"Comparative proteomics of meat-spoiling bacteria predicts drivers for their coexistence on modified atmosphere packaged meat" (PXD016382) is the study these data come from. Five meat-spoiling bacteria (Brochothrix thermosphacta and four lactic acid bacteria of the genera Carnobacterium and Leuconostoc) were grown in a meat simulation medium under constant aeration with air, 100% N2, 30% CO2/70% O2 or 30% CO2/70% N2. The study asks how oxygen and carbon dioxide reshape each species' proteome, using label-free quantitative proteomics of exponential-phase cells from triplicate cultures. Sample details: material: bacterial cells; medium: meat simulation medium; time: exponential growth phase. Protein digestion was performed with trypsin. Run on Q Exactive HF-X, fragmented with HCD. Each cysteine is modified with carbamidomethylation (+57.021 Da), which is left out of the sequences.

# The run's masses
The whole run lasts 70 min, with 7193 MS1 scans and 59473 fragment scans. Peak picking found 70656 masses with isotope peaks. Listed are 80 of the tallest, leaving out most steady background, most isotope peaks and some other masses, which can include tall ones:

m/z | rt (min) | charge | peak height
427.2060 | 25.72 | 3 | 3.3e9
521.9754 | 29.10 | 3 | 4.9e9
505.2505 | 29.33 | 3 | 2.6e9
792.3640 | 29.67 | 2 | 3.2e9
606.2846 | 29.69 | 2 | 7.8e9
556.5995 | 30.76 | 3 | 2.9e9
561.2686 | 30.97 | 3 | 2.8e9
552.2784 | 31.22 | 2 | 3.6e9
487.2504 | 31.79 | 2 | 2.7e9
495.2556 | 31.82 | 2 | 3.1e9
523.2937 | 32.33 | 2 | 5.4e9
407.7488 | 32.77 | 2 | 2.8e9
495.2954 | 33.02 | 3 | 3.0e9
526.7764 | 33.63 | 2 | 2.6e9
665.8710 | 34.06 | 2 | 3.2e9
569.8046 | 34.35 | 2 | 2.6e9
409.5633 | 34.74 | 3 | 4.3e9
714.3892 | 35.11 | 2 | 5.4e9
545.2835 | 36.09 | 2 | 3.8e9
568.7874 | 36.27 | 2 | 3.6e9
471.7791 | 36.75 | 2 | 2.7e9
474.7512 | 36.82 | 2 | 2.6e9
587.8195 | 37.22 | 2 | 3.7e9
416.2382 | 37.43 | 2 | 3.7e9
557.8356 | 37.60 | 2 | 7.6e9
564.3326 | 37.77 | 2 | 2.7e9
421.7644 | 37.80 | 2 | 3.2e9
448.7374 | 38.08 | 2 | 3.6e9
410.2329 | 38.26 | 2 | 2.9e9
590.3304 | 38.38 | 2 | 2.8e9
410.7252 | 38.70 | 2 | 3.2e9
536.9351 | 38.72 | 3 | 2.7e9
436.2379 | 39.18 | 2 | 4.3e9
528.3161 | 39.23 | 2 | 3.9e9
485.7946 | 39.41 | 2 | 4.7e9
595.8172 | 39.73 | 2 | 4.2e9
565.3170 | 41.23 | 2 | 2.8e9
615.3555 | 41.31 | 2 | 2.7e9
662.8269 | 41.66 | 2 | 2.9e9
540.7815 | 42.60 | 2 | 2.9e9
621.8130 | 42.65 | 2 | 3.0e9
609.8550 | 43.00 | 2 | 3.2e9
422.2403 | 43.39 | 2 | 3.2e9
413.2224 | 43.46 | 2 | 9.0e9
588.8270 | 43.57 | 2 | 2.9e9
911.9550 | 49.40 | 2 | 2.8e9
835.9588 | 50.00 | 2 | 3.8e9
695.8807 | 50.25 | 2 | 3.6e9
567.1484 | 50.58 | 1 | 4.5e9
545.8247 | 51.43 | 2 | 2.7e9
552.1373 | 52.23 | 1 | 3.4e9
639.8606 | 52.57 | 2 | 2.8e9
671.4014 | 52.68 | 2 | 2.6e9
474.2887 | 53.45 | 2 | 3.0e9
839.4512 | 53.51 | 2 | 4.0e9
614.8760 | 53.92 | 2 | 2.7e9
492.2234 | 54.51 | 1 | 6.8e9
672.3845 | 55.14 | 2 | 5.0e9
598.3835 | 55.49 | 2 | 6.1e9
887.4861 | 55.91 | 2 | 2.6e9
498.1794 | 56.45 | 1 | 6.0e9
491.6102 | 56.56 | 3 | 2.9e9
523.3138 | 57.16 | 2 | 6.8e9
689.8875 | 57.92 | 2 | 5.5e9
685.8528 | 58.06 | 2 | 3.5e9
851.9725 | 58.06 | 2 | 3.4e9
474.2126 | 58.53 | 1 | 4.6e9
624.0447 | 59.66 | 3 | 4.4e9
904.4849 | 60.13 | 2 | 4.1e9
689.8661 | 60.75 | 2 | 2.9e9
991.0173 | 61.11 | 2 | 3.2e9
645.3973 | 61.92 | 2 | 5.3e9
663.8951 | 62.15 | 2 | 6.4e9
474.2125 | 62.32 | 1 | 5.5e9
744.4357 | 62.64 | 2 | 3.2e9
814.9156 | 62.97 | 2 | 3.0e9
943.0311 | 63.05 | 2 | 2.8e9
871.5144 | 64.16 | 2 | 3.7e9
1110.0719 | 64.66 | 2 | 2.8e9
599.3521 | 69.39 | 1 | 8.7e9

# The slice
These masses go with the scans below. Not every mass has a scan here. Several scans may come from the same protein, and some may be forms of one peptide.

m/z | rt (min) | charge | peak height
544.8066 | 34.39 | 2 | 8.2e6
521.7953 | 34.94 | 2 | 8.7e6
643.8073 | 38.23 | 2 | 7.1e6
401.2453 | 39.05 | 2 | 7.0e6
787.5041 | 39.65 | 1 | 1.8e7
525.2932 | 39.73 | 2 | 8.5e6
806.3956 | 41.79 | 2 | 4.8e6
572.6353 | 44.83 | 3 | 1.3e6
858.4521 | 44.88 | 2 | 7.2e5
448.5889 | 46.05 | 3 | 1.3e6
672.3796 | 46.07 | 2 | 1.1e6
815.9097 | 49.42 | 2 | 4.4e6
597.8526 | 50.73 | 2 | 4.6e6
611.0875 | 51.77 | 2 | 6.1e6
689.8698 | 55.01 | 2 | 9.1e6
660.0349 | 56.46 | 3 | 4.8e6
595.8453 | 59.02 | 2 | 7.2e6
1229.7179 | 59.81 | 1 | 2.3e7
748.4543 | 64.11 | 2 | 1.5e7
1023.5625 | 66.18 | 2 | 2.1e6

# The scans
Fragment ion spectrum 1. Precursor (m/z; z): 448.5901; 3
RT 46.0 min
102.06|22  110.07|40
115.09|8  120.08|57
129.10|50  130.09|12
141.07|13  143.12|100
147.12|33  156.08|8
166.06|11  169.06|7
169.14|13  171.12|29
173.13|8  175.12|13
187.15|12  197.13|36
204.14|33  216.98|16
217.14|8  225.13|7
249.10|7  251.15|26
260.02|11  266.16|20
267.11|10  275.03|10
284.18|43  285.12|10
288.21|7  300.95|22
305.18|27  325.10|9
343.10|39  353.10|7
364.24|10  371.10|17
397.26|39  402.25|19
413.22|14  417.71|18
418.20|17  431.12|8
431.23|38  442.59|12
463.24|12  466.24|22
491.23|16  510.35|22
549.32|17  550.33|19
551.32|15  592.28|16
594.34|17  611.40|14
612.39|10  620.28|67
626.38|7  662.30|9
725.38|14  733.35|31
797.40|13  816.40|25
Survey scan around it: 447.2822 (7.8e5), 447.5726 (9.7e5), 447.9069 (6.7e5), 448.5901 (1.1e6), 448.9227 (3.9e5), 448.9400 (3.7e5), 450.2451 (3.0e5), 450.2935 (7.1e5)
Top hit: [Gln->pyro-Glu]-QLEHELTIIHK
Chance of being right: 99%
Also possible: none
Protein: DNA polymerase III subunit alpha (CKN69_10565, A0A7Z8CY54)
Peak annotations: imm. E at 102.06 | imm. H at 110.07 | y1-H2O at 129.10 | y1-NH3 at 130.09 | y1 at 147.12 | a2 at 197.13 | b2 at 225.13 | y2-H2O at 266.16 | y2 at 284.18 | int. IIH at 364.24 | y3 at 397.26 | b7 2+ at 417.71 | precursor-H2O 3+ at 442.59 | a4 at 463.24 | b4 at 491.23 | y4 at 510.35 | y9-H2O 2+ at 551.32 | a5 at 592.28 | y5 at 611.40 | b5 at 620.28 | b6 at 733.35 | b7-H2O at 816.40

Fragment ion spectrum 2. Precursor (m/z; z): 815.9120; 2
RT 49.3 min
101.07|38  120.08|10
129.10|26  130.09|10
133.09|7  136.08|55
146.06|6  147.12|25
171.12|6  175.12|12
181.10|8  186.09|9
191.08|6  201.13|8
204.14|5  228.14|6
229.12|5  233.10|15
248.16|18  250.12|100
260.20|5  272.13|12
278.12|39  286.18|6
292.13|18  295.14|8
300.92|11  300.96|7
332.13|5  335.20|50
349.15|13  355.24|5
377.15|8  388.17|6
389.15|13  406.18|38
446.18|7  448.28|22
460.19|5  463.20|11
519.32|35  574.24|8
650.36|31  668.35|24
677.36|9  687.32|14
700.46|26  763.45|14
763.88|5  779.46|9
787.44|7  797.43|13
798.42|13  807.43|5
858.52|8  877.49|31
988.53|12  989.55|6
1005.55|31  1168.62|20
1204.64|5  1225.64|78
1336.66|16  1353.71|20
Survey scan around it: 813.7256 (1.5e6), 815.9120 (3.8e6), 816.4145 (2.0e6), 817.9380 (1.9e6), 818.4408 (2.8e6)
Top hit: NYQGYQNLMALSTK
Chance of being right: 99%
Also possible: none
Protein: DNA polymerase III subunit alpha (CKN69_10565, A0A7Z8CY54)
Peak annotations: imm. Q at 101.07 | y1-H2O at 129.10 | y1-NH3 at 130.09 | imm. Y at 136.08 | y1 at 147.12 | int. QG at 186.09 | int. LS at 201.13 | int. NL at 228.14 | y2 at 248.16 | a2 at 250.12 | b2 at 278.12 | int. YQ at 292.13 | y3 at 335.20 | int. YQG at 349.15 | b3-H2O at 388.17 | b3-NH3 at 389.15 | b3 at 406.18 | b4-NH3 at 446.18 | y4 at 448.28 | b4 at 463.20 | y5 at 519.32 | y6 at 650.36 | y12-H2O 2+ at 668.35 | y12 2+ at 677.36 | y7 at 763.45 | y8 at 877.49 | y9-NH3 at 988.53 | y9 at 1005.55 | y10 at 1168.62 | y11 at 1225.64 | y12-NH3 at 1336.66 | y12 at 1353.71

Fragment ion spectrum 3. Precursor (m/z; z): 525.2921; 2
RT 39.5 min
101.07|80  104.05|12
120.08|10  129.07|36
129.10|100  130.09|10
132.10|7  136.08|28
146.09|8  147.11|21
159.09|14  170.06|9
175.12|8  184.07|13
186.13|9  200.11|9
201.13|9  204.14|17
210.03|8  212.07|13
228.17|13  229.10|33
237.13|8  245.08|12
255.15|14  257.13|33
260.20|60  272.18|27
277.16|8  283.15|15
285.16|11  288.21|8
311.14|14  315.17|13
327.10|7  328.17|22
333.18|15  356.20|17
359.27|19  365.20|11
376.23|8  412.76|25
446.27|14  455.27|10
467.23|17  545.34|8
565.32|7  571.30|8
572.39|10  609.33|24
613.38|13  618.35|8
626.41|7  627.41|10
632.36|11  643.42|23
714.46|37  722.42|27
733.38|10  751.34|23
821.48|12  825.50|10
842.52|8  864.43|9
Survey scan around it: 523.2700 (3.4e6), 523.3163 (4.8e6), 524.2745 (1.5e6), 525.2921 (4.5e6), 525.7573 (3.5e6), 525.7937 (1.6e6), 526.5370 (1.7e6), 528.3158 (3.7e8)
Top hit: NNVLYIEGK
Chance of being right: 99%
Also possible: none
Protein: DNA polymerase III subunit alpha (CKN69_10565, A0A7Z8CY54)
Peak annotations: y1-H2O at 129.10 | y1-NH3 at 130.09 | imm. Y at 136.08 | y1 at 147.11 | y2-H2O at 186.13 | y2 at 204.14 | b2-NH3 at 212.07 | b2 at 229.10 | b3-NH3 at 311.14 | y3-H2O at 315.17 | b3 at 328.17 | y3 at 333.18 | int. VLY at 376.23 | y4 at 446.27 | y5 at 609.33 | y6 at 722.42

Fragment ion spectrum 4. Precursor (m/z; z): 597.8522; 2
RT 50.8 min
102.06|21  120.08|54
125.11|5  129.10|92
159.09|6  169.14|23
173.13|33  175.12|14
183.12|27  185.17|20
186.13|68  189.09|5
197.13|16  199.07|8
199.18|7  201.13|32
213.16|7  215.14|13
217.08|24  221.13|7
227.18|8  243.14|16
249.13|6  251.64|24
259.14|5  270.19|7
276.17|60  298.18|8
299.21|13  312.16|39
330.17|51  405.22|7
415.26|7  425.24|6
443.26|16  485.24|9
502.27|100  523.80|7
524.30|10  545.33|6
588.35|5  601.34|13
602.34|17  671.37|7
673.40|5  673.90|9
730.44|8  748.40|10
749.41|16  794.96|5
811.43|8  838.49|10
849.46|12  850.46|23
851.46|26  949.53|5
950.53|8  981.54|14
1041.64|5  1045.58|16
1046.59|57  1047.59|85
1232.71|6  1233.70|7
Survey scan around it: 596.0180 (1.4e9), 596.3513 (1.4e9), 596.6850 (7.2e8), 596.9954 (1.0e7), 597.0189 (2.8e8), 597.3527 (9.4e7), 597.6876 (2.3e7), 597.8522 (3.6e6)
Top hit: VLGITLESAYK picked at isotope +1
Chance of being right: 35%
Also possible: none
Protein: DNA polymerase III subunit alpha (CKN69_10565, A0A7Z8CY54), if the peptide is right
Peak annotations: imm. E at 102.06 | y1-H2O at 129.10 | a2 at 185.17 | b2 at 213.16 | b3 at 270.19 | precursor-H2O 2+ at 588.35 | y7 at 811.43 | y9 at 981.54 | b10 at 1047.59

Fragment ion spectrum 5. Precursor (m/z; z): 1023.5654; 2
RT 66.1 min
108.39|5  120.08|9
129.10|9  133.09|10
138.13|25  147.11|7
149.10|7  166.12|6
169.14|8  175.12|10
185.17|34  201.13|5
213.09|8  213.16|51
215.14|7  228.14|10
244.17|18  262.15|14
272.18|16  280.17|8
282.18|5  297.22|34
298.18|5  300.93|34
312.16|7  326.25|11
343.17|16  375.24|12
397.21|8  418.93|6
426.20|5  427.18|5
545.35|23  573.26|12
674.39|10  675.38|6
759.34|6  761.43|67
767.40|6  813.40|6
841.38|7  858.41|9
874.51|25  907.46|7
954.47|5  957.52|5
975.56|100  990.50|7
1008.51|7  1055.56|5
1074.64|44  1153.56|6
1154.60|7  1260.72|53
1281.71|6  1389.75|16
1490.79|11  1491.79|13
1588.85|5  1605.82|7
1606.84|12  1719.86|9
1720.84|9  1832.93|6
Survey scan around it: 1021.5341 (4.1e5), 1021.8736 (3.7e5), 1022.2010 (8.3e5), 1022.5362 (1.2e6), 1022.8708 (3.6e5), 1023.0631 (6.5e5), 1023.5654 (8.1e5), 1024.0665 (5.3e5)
Top hit: IVLNDTEWVTISEGLLSR picked at isotope +1
Chance of being right: 99%
Also possible: none
Protein: DNA polymerase III subunit alpha (CKN69_10565, A0A7Z8CY54)
Peak annotations: y1 at 175.12 | a2 at 185.17 | int. VT at 201.13 | b2 at 213.16 | int. TI at 215.14 | int. LN at 228.14 | y2 at 262.15 | b3 at 326.25 | int. LND at 343.17 | y3 at 375.24 | y5 at 545.35 | y6 at 674.39 | y7 at 761.43 | b7-H2O at 767.40 | y8 at 874.51 | b8-NH3 at 954.47 | y17-H2O 2+ at 957.52 | y9 at 975.56 | y10 at 1074.64 | b10-NH3 at 1154.60 | y11 at 1260.72 | y12 at 1389.75 | y13 at 1490.79 | y13 isotope at 1491.79 | y14 at 1605.82 | y14 isotope at 1606.84 | y15 at 1719.86 | y16 at 1832.93

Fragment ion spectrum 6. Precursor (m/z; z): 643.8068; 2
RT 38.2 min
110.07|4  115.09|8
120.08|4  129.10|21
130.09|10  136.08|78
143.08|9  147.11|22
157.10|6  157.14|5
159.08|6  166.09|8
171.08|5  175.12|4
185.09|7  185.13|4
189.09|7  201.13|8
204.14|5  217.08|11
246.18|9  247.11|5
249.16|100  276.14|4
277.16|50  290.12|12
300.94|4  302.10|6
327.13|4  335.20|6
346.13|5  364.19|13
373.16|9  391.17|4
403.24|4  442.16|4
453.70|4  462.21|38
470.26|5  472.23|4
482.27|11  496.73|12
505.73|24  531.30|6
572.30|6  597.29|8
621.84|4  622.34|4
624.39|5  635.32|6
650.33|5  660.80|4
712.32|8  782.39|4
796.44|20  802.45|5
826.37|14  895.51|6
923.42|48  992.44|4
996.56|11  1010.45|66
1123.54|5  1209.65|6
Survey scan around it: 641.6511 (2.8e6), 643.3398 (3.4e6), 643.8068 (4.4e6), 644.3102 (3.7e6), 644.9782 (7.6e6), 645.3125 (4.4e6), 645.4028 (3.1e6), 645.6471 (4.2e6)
Top hit: YLSPNDDFSTK
Chance of being right: 99%
Also possible: none
Protein: DNA polymerase III subunit alpha (CKN69_10565, A0A7Z8CY54)
Peak annotations: imm. F at 120.08 | y1-H2O at 129.10 | y1-NH3 at 130.09 | imm. Y at 136.08 | y1 at 147.11 | int. SP-CO at 157.10 | int. ST-H2O at 171.08 | int. SP at 185.09 | int. ST at 189.09 | int. LS at 201.13 | a2 at 249.16 | b2 at 277.16 | int. PND at 327.13 | y3 at 335.20 | b3 at 364.19 | int. PNDD at 442.16 | y8-NH3 2+ at 453.70 | y8 2+ at 462.21 | y4 at 482.27 | y9-H2O 2+ at 496.73 | y9 2+ at 505.73 | y5 at 597.29 | y6 at 712.32 | y7 at 826.37 | y8 at 923.42 | y9-H2O at 992.44 | y9 at 1010.45 | y10 at 1123.54

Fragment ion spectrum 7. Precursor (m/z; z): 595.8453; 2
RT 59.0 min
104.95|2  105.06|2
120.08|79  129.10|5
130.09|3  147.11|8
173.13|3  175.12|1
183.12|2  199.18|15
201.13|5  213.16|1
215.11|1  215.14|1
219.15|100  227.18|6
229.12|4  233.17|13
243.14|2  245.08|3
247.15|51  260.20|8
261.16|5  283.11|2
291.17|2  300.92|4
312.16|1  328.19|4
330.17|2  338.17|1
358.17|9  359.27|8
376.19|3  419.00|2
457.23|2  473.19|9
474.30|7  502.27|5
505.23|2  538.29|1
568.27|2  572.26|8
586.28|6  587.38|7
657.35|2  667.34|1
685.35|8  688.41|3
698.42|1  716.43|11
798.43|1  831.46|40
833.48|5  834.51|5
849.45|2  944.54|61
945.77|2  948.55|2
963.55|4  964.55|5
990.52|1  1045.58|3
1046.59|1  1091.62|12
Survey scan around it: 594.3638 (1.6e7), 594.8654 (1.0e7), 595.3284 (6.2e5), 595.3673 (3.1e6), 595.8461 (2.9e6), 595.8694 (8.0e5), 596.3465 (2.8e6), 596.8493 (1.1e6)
Top hit: VFLDELDVLK
Chance of being right: 99%
Also possible: none
Protein: ABC transporter ATP-binding protein (CKN69_02470, A0A7Z8CZW5)
Peak annotations: imm. F at 120.08 | y1-H2O at 129.10 | y1-NH3 at 130.09 | y1 at 147.11 | int. LD-CO at 201.13 | int. VL at 213.16 | int. DV at 215.11 | int. EL-CO at 215.14 | a2 at 219.15 | int. LD at 229.12 | int. FL-CO at 233.17 | int. EL at 243.14 | int. DE at 245.08 | b2 at 247.15 | y2 at 260.20 | int. FL at 261.16 | int. LDV at 328.19 | int. LDE at 358.17 | y3 at 359.27 | int. FLD at 376.19 | int. ELDV at 457.23 | int. DELD at 473.19 | y4 at 474.30 | int. FLDE at 505.23 | y5 at 587.38 | y6-H2O at 698.42 | y6 at 716.43 | y7 at 831.46 | y8 at 944.54 | y9 at 1091.62

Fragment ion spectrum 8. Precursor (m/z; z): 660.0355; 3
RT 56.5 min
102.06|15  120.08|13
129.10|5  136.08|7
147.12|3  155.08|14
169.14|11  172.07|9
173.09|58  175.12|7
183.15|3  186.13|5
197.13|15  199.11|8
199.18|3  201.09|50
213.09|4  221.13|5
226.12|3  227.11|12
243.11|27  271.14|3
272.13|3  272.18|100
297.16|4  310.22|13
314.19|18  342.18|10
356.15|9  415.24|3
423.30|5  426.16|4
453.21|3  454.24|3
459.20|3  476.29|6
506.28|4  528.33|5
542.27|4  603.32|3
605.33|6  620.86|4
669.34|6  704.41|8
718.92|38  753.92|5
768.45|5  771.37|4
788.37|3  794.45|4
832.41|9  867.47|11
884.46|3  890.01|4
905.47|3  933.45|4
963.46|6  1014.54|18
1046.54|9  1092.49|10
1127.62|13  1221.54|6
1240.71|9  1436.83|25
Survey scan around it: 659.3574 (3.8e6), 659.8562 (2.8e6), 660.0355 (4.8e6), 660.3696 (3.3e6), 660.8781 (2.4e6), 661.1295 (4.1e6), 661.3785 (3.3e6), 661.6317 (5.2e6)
Top hit: AEAGNVPVILFYVESNKK
Chance of being right: 99%
Also possible: none
Protein: DNA polymerase III subunit alpha (CKN69_10565, A0A7Z8CY54)
Peak annotations: imm. E at 102.06 | imm. F at 120.08 | y1-H2O at 129.10 | imm. Y at 136.08 | y1 at 147.12 | int. VP-CO at 169.14 | int. GN at 172.07 | a2 at 173.09 | int. VP at 197.13 | b2 at 201.09 | int. AGN at 243.11 | int. GNV at 271.14 | b3 at 272.13 | int. PVI at 310.22 | int. AGNV at 342.18 | int. PVIL at 423.30 | b5-NH3 at 426.16 | y4 at 476.29 | b6 at 542.27 | y5 at 605.33 | y10 2+ at 620.86 | y6 at 704.41 | y12 2+ at 718.92 | y13 2+ at 768.45 | y7 at 867.47 | y8 at 1014.54 | y9 at 1127.62 | y10 at 1240.71 | y12 at 1436.83

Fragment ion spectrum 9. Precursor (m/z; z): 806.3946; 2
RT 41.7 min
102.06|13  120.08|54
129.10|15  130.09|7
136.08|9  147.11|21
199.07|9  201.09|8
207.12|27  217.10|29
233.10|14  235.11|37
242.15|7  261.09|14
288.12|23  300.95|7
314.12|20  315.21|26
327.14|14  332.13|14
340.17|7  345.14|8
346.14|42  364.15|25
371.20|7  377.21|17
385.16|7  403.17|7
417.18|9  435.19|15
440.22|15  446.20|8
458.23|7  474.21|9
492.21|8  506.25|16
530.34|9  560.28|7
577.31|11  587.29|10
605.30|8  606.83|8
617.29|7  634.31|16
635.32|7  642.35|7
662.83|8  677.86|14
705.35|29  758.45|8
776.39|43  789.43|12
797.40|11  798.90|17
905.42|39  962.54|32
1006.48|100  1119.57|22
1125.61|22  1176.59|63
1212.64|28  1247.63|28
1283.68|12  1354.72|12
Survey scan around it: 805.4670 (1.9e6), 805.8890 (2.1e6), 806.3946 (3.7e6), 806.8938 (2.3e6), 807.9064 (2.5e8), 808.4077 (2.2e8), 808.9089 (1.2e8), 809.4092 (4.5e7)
Top hit: FSEAGLTEAAQETEK picked at isotope +1
Chance of being right: 99%
Also possible: none
Protein: DNA polymerase III subunit alpha (CKN69_10565, A0A7Z8CY54)
Peak annotations: imm. E at 102.06 | imm. F at 120.08 | y1-H2O at 129.10 | y1-NH3 at 130.09 | y1 at 147.11 | int. EA at 201.09 | a2 at 207.12 | b2-H2O at 217.10 | b2 at 235.11 | int. AGL at 242.15 | int. SEA at 288.12 | int. SEAG at 345.14 | b3-H2O at 346.14 | b3 at 364.15 | int. EAGL at 371.20 | y3 at 377.21 | b4-H2O at 417.18 | b4 at 435.19 | b5-H2O at 474.21 | b5 at 492.21 | y4 at 506.25 | y10 2+ at 560.28 | a6 at 577.31 | b6-H2O at 587.29 | b6 at 605.30 | y5-NH3 at 617.29 | y5 at 634.31 | y6 at 705.35 | y7 at 776.39 | y8 at 905.42 | y9 at 1006.48 | y10 at 1119.57 | y11 at 1176.59 | y12 at 1247.63

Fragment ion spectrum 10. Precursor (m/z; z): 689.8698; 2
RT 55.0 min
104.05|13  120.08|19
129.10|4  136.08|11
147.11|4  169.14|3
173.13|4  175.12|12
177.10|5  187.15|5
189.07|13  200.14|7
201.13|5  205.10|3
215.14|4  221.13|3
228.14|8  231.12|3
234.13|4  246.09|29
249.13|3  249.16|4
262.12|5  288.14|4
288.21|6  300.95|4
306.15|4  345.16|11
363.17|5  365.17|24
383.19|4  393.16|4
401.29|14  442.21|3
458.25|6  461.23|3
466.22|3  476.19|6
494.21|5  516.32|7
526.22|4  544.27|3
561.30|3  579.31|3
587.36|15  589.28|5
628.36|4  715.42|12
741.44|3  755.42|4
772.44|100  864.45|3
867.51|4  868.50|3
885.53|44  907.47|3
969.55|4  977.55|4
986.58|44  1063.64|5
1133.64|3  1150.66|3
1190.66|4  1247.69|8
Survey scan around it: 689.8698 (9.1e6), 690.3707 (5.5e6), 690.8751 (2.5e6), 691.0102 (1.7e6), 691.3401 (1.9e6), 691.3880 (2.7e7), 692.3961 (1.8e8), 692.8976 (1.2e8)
Top hit: MGGFTLGQADILR
Chance of being right: 99%
Also possible: none
Protein: DNA polymerase III subunit alpha (CKN69_10565, A0A7Z8CY54)
Peak annotations: imm. M at 104.05 | imm. F at 120.08 | y1 at 175.12 | int. GF-CO at 177.10 | int. TL-CO at 187.15 | b2 at 189.07 | int. GF at 205.10 | int. TL at 215.14 | b3 at 246.09 | int. GGF at 262.12 | int. GFT-H2O at 288.14 | y2 at 288.21 | int. GFT at 306.15 | int. GGFT at 363.17 | a4 at 365.17 | b4 at 393.16 | y3 at 401.29 | a5 at 466.22 | b5 at 494.21 | y4 at 516.32 | y5 at 587.36 | b6-H2O at 589.28 | y6 at 715.42 | y7-NH3 at 755.42 | y7 at 772.44 | y8-H2O at 867.51 | y8-NH3 at 868.50 | y8 at 885.53 | y9-NH3 at 969.55 | y9 at 986.58 | y10 at 1133.64 | y11 at 1190.66 | y12 at 1247.69

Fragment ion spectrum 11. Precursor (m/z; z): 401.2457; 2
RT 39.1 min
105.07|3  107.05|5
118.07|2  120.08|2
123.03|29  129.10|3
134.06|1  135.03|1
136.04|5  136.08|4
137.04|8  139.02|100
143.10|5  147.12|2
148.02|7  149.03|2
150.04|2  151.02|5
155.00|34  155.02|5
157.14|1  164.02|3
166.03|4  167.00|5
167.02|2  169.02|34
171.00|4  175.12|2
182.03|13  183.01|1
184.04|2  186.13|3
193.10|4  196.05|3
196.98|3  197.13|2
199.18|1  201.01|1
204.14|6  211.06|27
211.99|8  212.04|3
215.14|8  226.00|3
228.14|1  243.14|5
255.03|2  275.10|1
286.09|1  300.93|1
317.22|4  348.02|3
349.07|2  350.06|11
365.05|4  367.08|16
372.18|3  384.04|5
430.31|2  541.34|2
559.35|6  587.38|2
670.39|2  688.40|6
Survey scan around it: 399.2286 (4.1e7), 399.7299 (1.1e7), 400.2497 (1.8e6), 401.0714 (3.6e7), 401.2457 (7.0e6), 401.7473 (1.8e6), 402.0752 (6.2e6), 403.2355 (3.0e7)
Top hit: LEELLGK
Chance of being right: 90%
Also possible: none
Protein: DNA polymerase III subunit alpha (CKN69_10565, A0A7Z8CY54)
Peak annotations: y1-H2O at 129.10 | y1 at 147.12 | y2-H2O at 186.13 | y2 at 204.14 | a2 at 215.14 | b2 at 243.14 | y3 at 317.22 | b3 at 372.18 | y4 at 430.31 | y5-H2O at 541.34 | y5 at 559.35 | y6-H2O at 670.39 | y6 at 688.40

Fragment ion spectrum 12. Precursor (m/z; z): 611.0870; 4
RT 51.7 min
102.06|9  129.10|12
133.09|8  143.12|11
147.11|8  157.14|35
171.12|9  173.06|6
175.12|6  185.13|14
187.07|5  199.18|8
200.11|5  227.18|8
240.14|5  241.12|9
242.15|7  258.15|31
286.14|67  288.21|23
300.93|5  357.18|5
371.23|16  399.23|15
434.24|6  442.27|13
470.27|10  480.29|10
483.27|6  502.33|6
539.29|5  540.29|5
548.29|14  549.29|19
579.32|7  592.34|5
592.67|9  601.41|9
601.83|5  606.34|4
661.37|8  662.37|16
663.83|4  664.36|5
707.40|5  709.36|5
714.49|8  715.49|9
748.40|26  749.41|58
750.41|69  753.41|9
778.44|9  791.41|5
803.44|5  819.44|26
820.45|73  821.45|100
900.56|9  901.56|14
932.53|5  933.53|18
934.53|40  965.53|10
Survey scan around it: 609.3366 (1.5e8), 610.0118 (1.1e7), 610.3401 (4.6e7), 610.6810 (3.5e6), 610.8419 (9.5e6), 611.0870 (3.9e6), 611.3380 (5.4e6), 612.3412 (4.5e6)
Top hit: unknown

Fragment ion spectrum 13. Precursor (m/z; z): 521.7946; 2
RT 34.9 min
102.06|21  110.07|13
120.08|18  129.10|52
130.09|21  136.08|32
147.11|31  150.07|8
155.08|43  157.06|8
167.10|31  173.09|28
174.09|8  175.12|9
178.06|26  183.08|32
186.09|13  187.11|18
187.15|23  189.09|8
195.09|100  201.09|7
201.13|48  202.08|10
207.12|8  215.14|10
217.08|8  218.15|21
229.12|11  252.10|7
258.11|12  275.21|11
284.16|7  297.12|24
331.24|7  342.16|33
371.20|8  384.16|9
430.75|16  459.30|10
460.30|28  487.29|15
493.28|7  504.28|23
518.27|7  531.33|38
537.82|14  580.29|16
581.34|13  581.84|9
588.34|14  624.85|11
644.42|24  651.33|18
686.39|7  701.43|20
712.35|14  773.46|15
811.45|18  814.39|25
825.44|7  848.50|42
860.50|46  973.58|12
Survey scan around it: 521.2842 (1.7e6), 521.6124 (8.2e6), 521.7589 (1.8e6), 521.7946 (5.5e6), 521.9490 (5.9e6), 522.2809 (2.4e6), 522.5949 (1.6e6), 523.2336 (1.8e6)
Top hit: GHFIEGALAK
Chance of being right: 99%
Also possible: none
Protein: DNA polymerase III subunit alpha (CKN69_10565, A0A7Z8CY54)
Peak annotations: imm. E at 102.06 | imm. H at 110.07 | imm. F at 120.08 | y1-H2O at 129.10 | y1-NH3 at 130.09 | y1 at 147.11 | a2 at 167.10 | b2 at 195.09 | y2-NH3 at 201.13 | y2 at 218.15 | int. EGA at 258.11 | y3 at 331.24 | b3 at 342.16 | int. IEGA at 371.20 | y5 at 459.30 | y9 2+ at 493.28 | y6 at 588.34 | y7 at 701.43 | b7 at 712.35 | b8 at 825.44 | y8 at 848.50
Probable second peptide in the scan: EANSSTLSELAGQKK/3 at m/z 521.61, with y2 at 275.21 | y4 at 460.30 | y5 at 531.33 | y6 at 644.42 | y7 at 773.46 | y8 at 860.50 | y9 at 973.58

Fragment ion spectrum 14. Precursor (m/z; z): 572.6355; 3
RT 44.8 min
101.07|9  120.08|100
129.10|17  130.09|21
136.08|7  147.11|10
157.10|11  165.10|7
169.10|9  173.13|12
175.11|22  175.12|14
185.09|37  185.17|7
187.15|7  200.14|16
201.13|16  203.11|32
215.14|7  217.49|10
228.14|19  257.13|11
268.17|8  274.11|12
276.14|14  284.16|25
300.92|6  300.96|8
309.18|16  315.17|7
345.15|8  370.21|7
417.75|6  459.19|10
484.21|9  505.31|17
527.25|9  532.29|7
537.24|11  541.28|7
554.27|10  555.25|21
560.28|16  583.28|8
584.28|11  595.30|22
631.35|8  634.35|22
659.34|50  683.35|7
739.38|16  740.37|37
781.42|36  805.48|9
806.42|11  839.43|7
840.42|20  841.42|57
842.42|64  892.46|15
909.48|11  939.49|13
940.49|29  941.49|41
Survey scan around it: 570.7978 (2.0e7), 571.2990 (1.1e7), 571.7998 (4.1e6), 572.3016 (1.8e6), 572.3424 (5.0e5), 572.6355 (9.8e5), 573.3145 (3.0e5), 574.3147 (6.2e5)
Top hit: KADTSGVFQFESTGIK picked at isotope +1
Chance of being right: 99%
Also possible: none
Protein: DNA polymerase III subunit alpha (CKN69_10565, A0A7Z8CY54)
Peak annotations: imm. Q at 101.07 | imm. F at 120.08 | y1-H2O at 129.10 | y1-NH3 at 130.09 | y1 at 147.11 | b2 at 200.14 | y4-NH3 2+ at 201.13 | b3 at 315.17 | y5 at 505.31 | b6 at 560.28 | a7 at 631.35 | y6 at 634.35 | b7 at 659.34 | y7 at 781.42 | b8 at 806.42 | y8-NH3 at 892.46 | y8 at 909.48

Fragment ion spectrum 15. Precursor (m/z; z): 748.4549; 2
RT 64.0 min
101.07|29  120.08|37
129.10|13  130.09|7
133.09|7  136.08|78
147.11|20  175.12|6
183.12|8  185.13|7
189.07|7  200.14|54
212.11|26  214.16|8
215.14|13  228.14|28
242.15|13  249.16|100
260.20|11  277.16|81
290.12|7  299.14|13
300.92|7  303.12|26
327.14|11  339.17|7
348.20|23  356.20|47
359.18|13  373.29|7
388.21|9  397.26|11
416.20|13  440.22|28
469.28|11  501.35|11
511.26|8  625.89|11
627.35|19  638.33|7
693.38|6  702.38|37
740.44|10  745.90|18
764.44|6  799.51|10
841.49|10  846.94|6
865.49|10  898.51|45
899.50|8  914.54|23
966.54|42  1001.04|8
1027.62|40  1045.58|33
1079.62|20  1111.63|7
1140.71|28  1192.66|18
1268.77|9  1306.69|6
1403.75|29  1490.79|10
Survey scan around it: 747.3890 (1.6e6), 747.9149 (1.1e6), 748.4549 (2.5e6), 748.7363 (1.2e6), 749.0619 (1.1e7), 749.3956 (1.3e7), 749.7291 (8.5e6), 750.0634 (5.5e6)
Top hit: NLQILDNAIQLIK
Chance of being right: 99%
Also possible: none
Protein: DNA polymerase III subunit alpha (CKN69_10565, A0A7Z8CY54)
Peak annotations: imm. Q at 101.07 | y1-H2O at 129.10 | y1-NH3 at 130.09 | y1 at 147.11 | a2 at 200.14 | b2 at 228.14 | y2 at 260.20 | b3-NH3 at 339.17 | b3 at 356.20 | y3 at 373.29 | b4 at 469.28 | y11-H2O 2+ at 625.89 | y7 at 799.51 | y8 at 914.54 | y9 at 1027.62 | y10 at 1140.71 | y11 at 1268.77

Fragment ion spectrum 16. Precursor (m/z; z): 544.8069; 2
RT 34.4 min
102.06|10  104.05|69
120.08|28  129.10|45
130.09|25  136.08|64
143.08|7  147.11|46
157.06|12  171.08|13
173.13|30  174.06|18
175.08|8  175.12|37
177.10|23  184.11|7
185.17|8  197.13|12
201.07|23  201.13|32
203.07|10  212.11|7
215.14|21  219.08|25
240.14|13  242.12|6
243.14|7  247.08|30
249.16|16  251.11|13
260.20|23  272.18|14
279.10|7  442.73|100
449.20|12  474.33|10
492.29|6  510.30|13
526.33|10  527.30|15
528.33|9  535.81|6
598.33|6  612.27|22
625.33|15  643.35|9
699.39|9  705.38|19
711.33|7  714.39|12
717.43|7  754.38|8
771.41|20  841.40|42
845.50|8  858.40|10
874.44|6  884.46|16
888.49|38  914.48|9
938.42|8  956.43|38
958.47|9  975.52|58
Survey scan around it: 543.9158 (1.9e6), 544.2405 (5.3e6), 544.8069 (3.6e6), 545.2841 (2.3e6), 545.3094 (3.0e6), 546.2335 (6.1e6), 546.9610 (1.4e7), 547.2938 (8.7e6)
Top hit: ISGNNETLIK
Chance of being right: 99%
Also possible: none
Protein: DNA polymerase III subunit alpha (CKN69_10565, A0A7Z8CY54)
Peak annotations: imm. E at 102.06 | y1-H2O at 129.10 | y1-NH3 at 130.09 | y1 at 147.11 | a2 at 173.13 | b2 at 201.13 | b3-H2O at 240.14 | y2 at 260.20 | y4 at 474.33 | precursor-H2O 2+ at 535.81 | y6 at 717.43 | y8 at 888.49 | y9 at 975.52
Probable second peptide in the scan: MDSEDSYLK/2 at m/z 544.24, with b2 at 247.08 | y4 at 510.30 | y5 at 625.33 | y6 at 754.38 | y7 at 841.40 | y8 at 956.43

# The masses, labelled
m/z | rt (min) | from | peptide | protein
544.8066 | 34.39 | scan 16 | ISGNNETLIK | DNA polymerase III subunit alpha (A0A7Z8CY54)
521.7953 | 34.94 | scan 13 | GHFIEGALAK | DNA polymerase III subunit alpha (A0A7Z8CY54)
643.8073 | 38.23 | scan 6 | YLSPNDDFSTK | DNA polymerase III subunit alpha (A0A7Z8CY54)
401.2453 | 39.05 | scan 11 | LEELLGK | DNA polymerase III subunit alpha (A0A7Z8CY54)
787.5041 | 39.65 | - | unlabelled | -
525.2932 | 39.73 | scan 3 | NNVLYIEGK | DNA polymerase III subunit alpha (A0A7Z8CY54)
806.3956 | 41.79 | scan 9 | FSEAGLTEAAQETEK picked at isotope +1 | DNA polymerase III subunit alpha (A0A7Z8CY54)
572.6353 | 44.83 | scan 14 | KADTSGVFQFESTGIK picked at isotope +1 | DNA polymerase III subunit alpha (A0A7Z8CY54)
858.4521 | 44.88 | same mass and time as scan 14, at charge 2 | KADTSGVFQFESTGIK picked at isotope +1 | DNA polymerase III subunit alpha (A0A7Z8CY54)
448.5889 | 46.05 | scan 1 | [Gln->pyro-Glu]-QLEHELTIIHK | DNA polymerase III subunit alpha (A0A7Z8CY54)
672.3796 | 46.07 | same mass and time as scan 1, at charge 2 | [Gln->pyro-Glu]-QLEHELTIIHK | DNA polymerase III subunit alpha (A0A7Z8CY54)
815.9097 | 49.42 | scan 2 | NYQGYQNLMALSTK | DNA polymerase III subunit alpha (A0A7Z8CY54)
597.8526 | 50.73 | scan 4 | VLGITLESAYK picked at isotope +1 (only a guess) | DNA polymerase III subunit alpha (A0A7Z8CY54), if the peptide is right
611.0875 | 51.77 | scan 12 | unlabelled | -
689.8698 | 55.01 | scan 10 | MGGFTLGQADILR | DNA polymerase III subunit alpha (A0A7Z8CY54)
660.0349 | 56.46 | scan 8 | AEAGNVPVILFYVESNKK | DNA polymerase III subunit alpha (A0A7Z8CY54)
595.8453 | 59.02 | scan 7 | VFLDELDVLK | ABC transporter ATP-binding protein (A0A7Z8CZW5)
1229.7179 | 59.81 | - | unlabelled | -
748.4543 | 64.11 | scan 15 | NLQILDNAIQLIK | DNA polymerase III subunit alpha (A0A7Z8CY54)
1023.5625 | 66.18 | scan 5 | IVLNDTEWVTISEGLLSR picked at isotope +1 | DNA polymerase III subunit alpha (A0A7Z8CY54)

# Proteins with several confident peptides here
- Scans 1, 2, 3, 5, 6, 8, 9, 10, 11, 13, 14, 15 and 16: 13 peptides of DNA polymerase III subunit alpha (CKN69_10565, A0A7Z8CY54). These scans cover residues 87-100, 197-207, 241-255, 308-318, 544-556, 581-596, 669-681, 697-706, 882-891, 1000-1008 and 1062-1104 of its 1113 residues. Scan 4 may belong here too.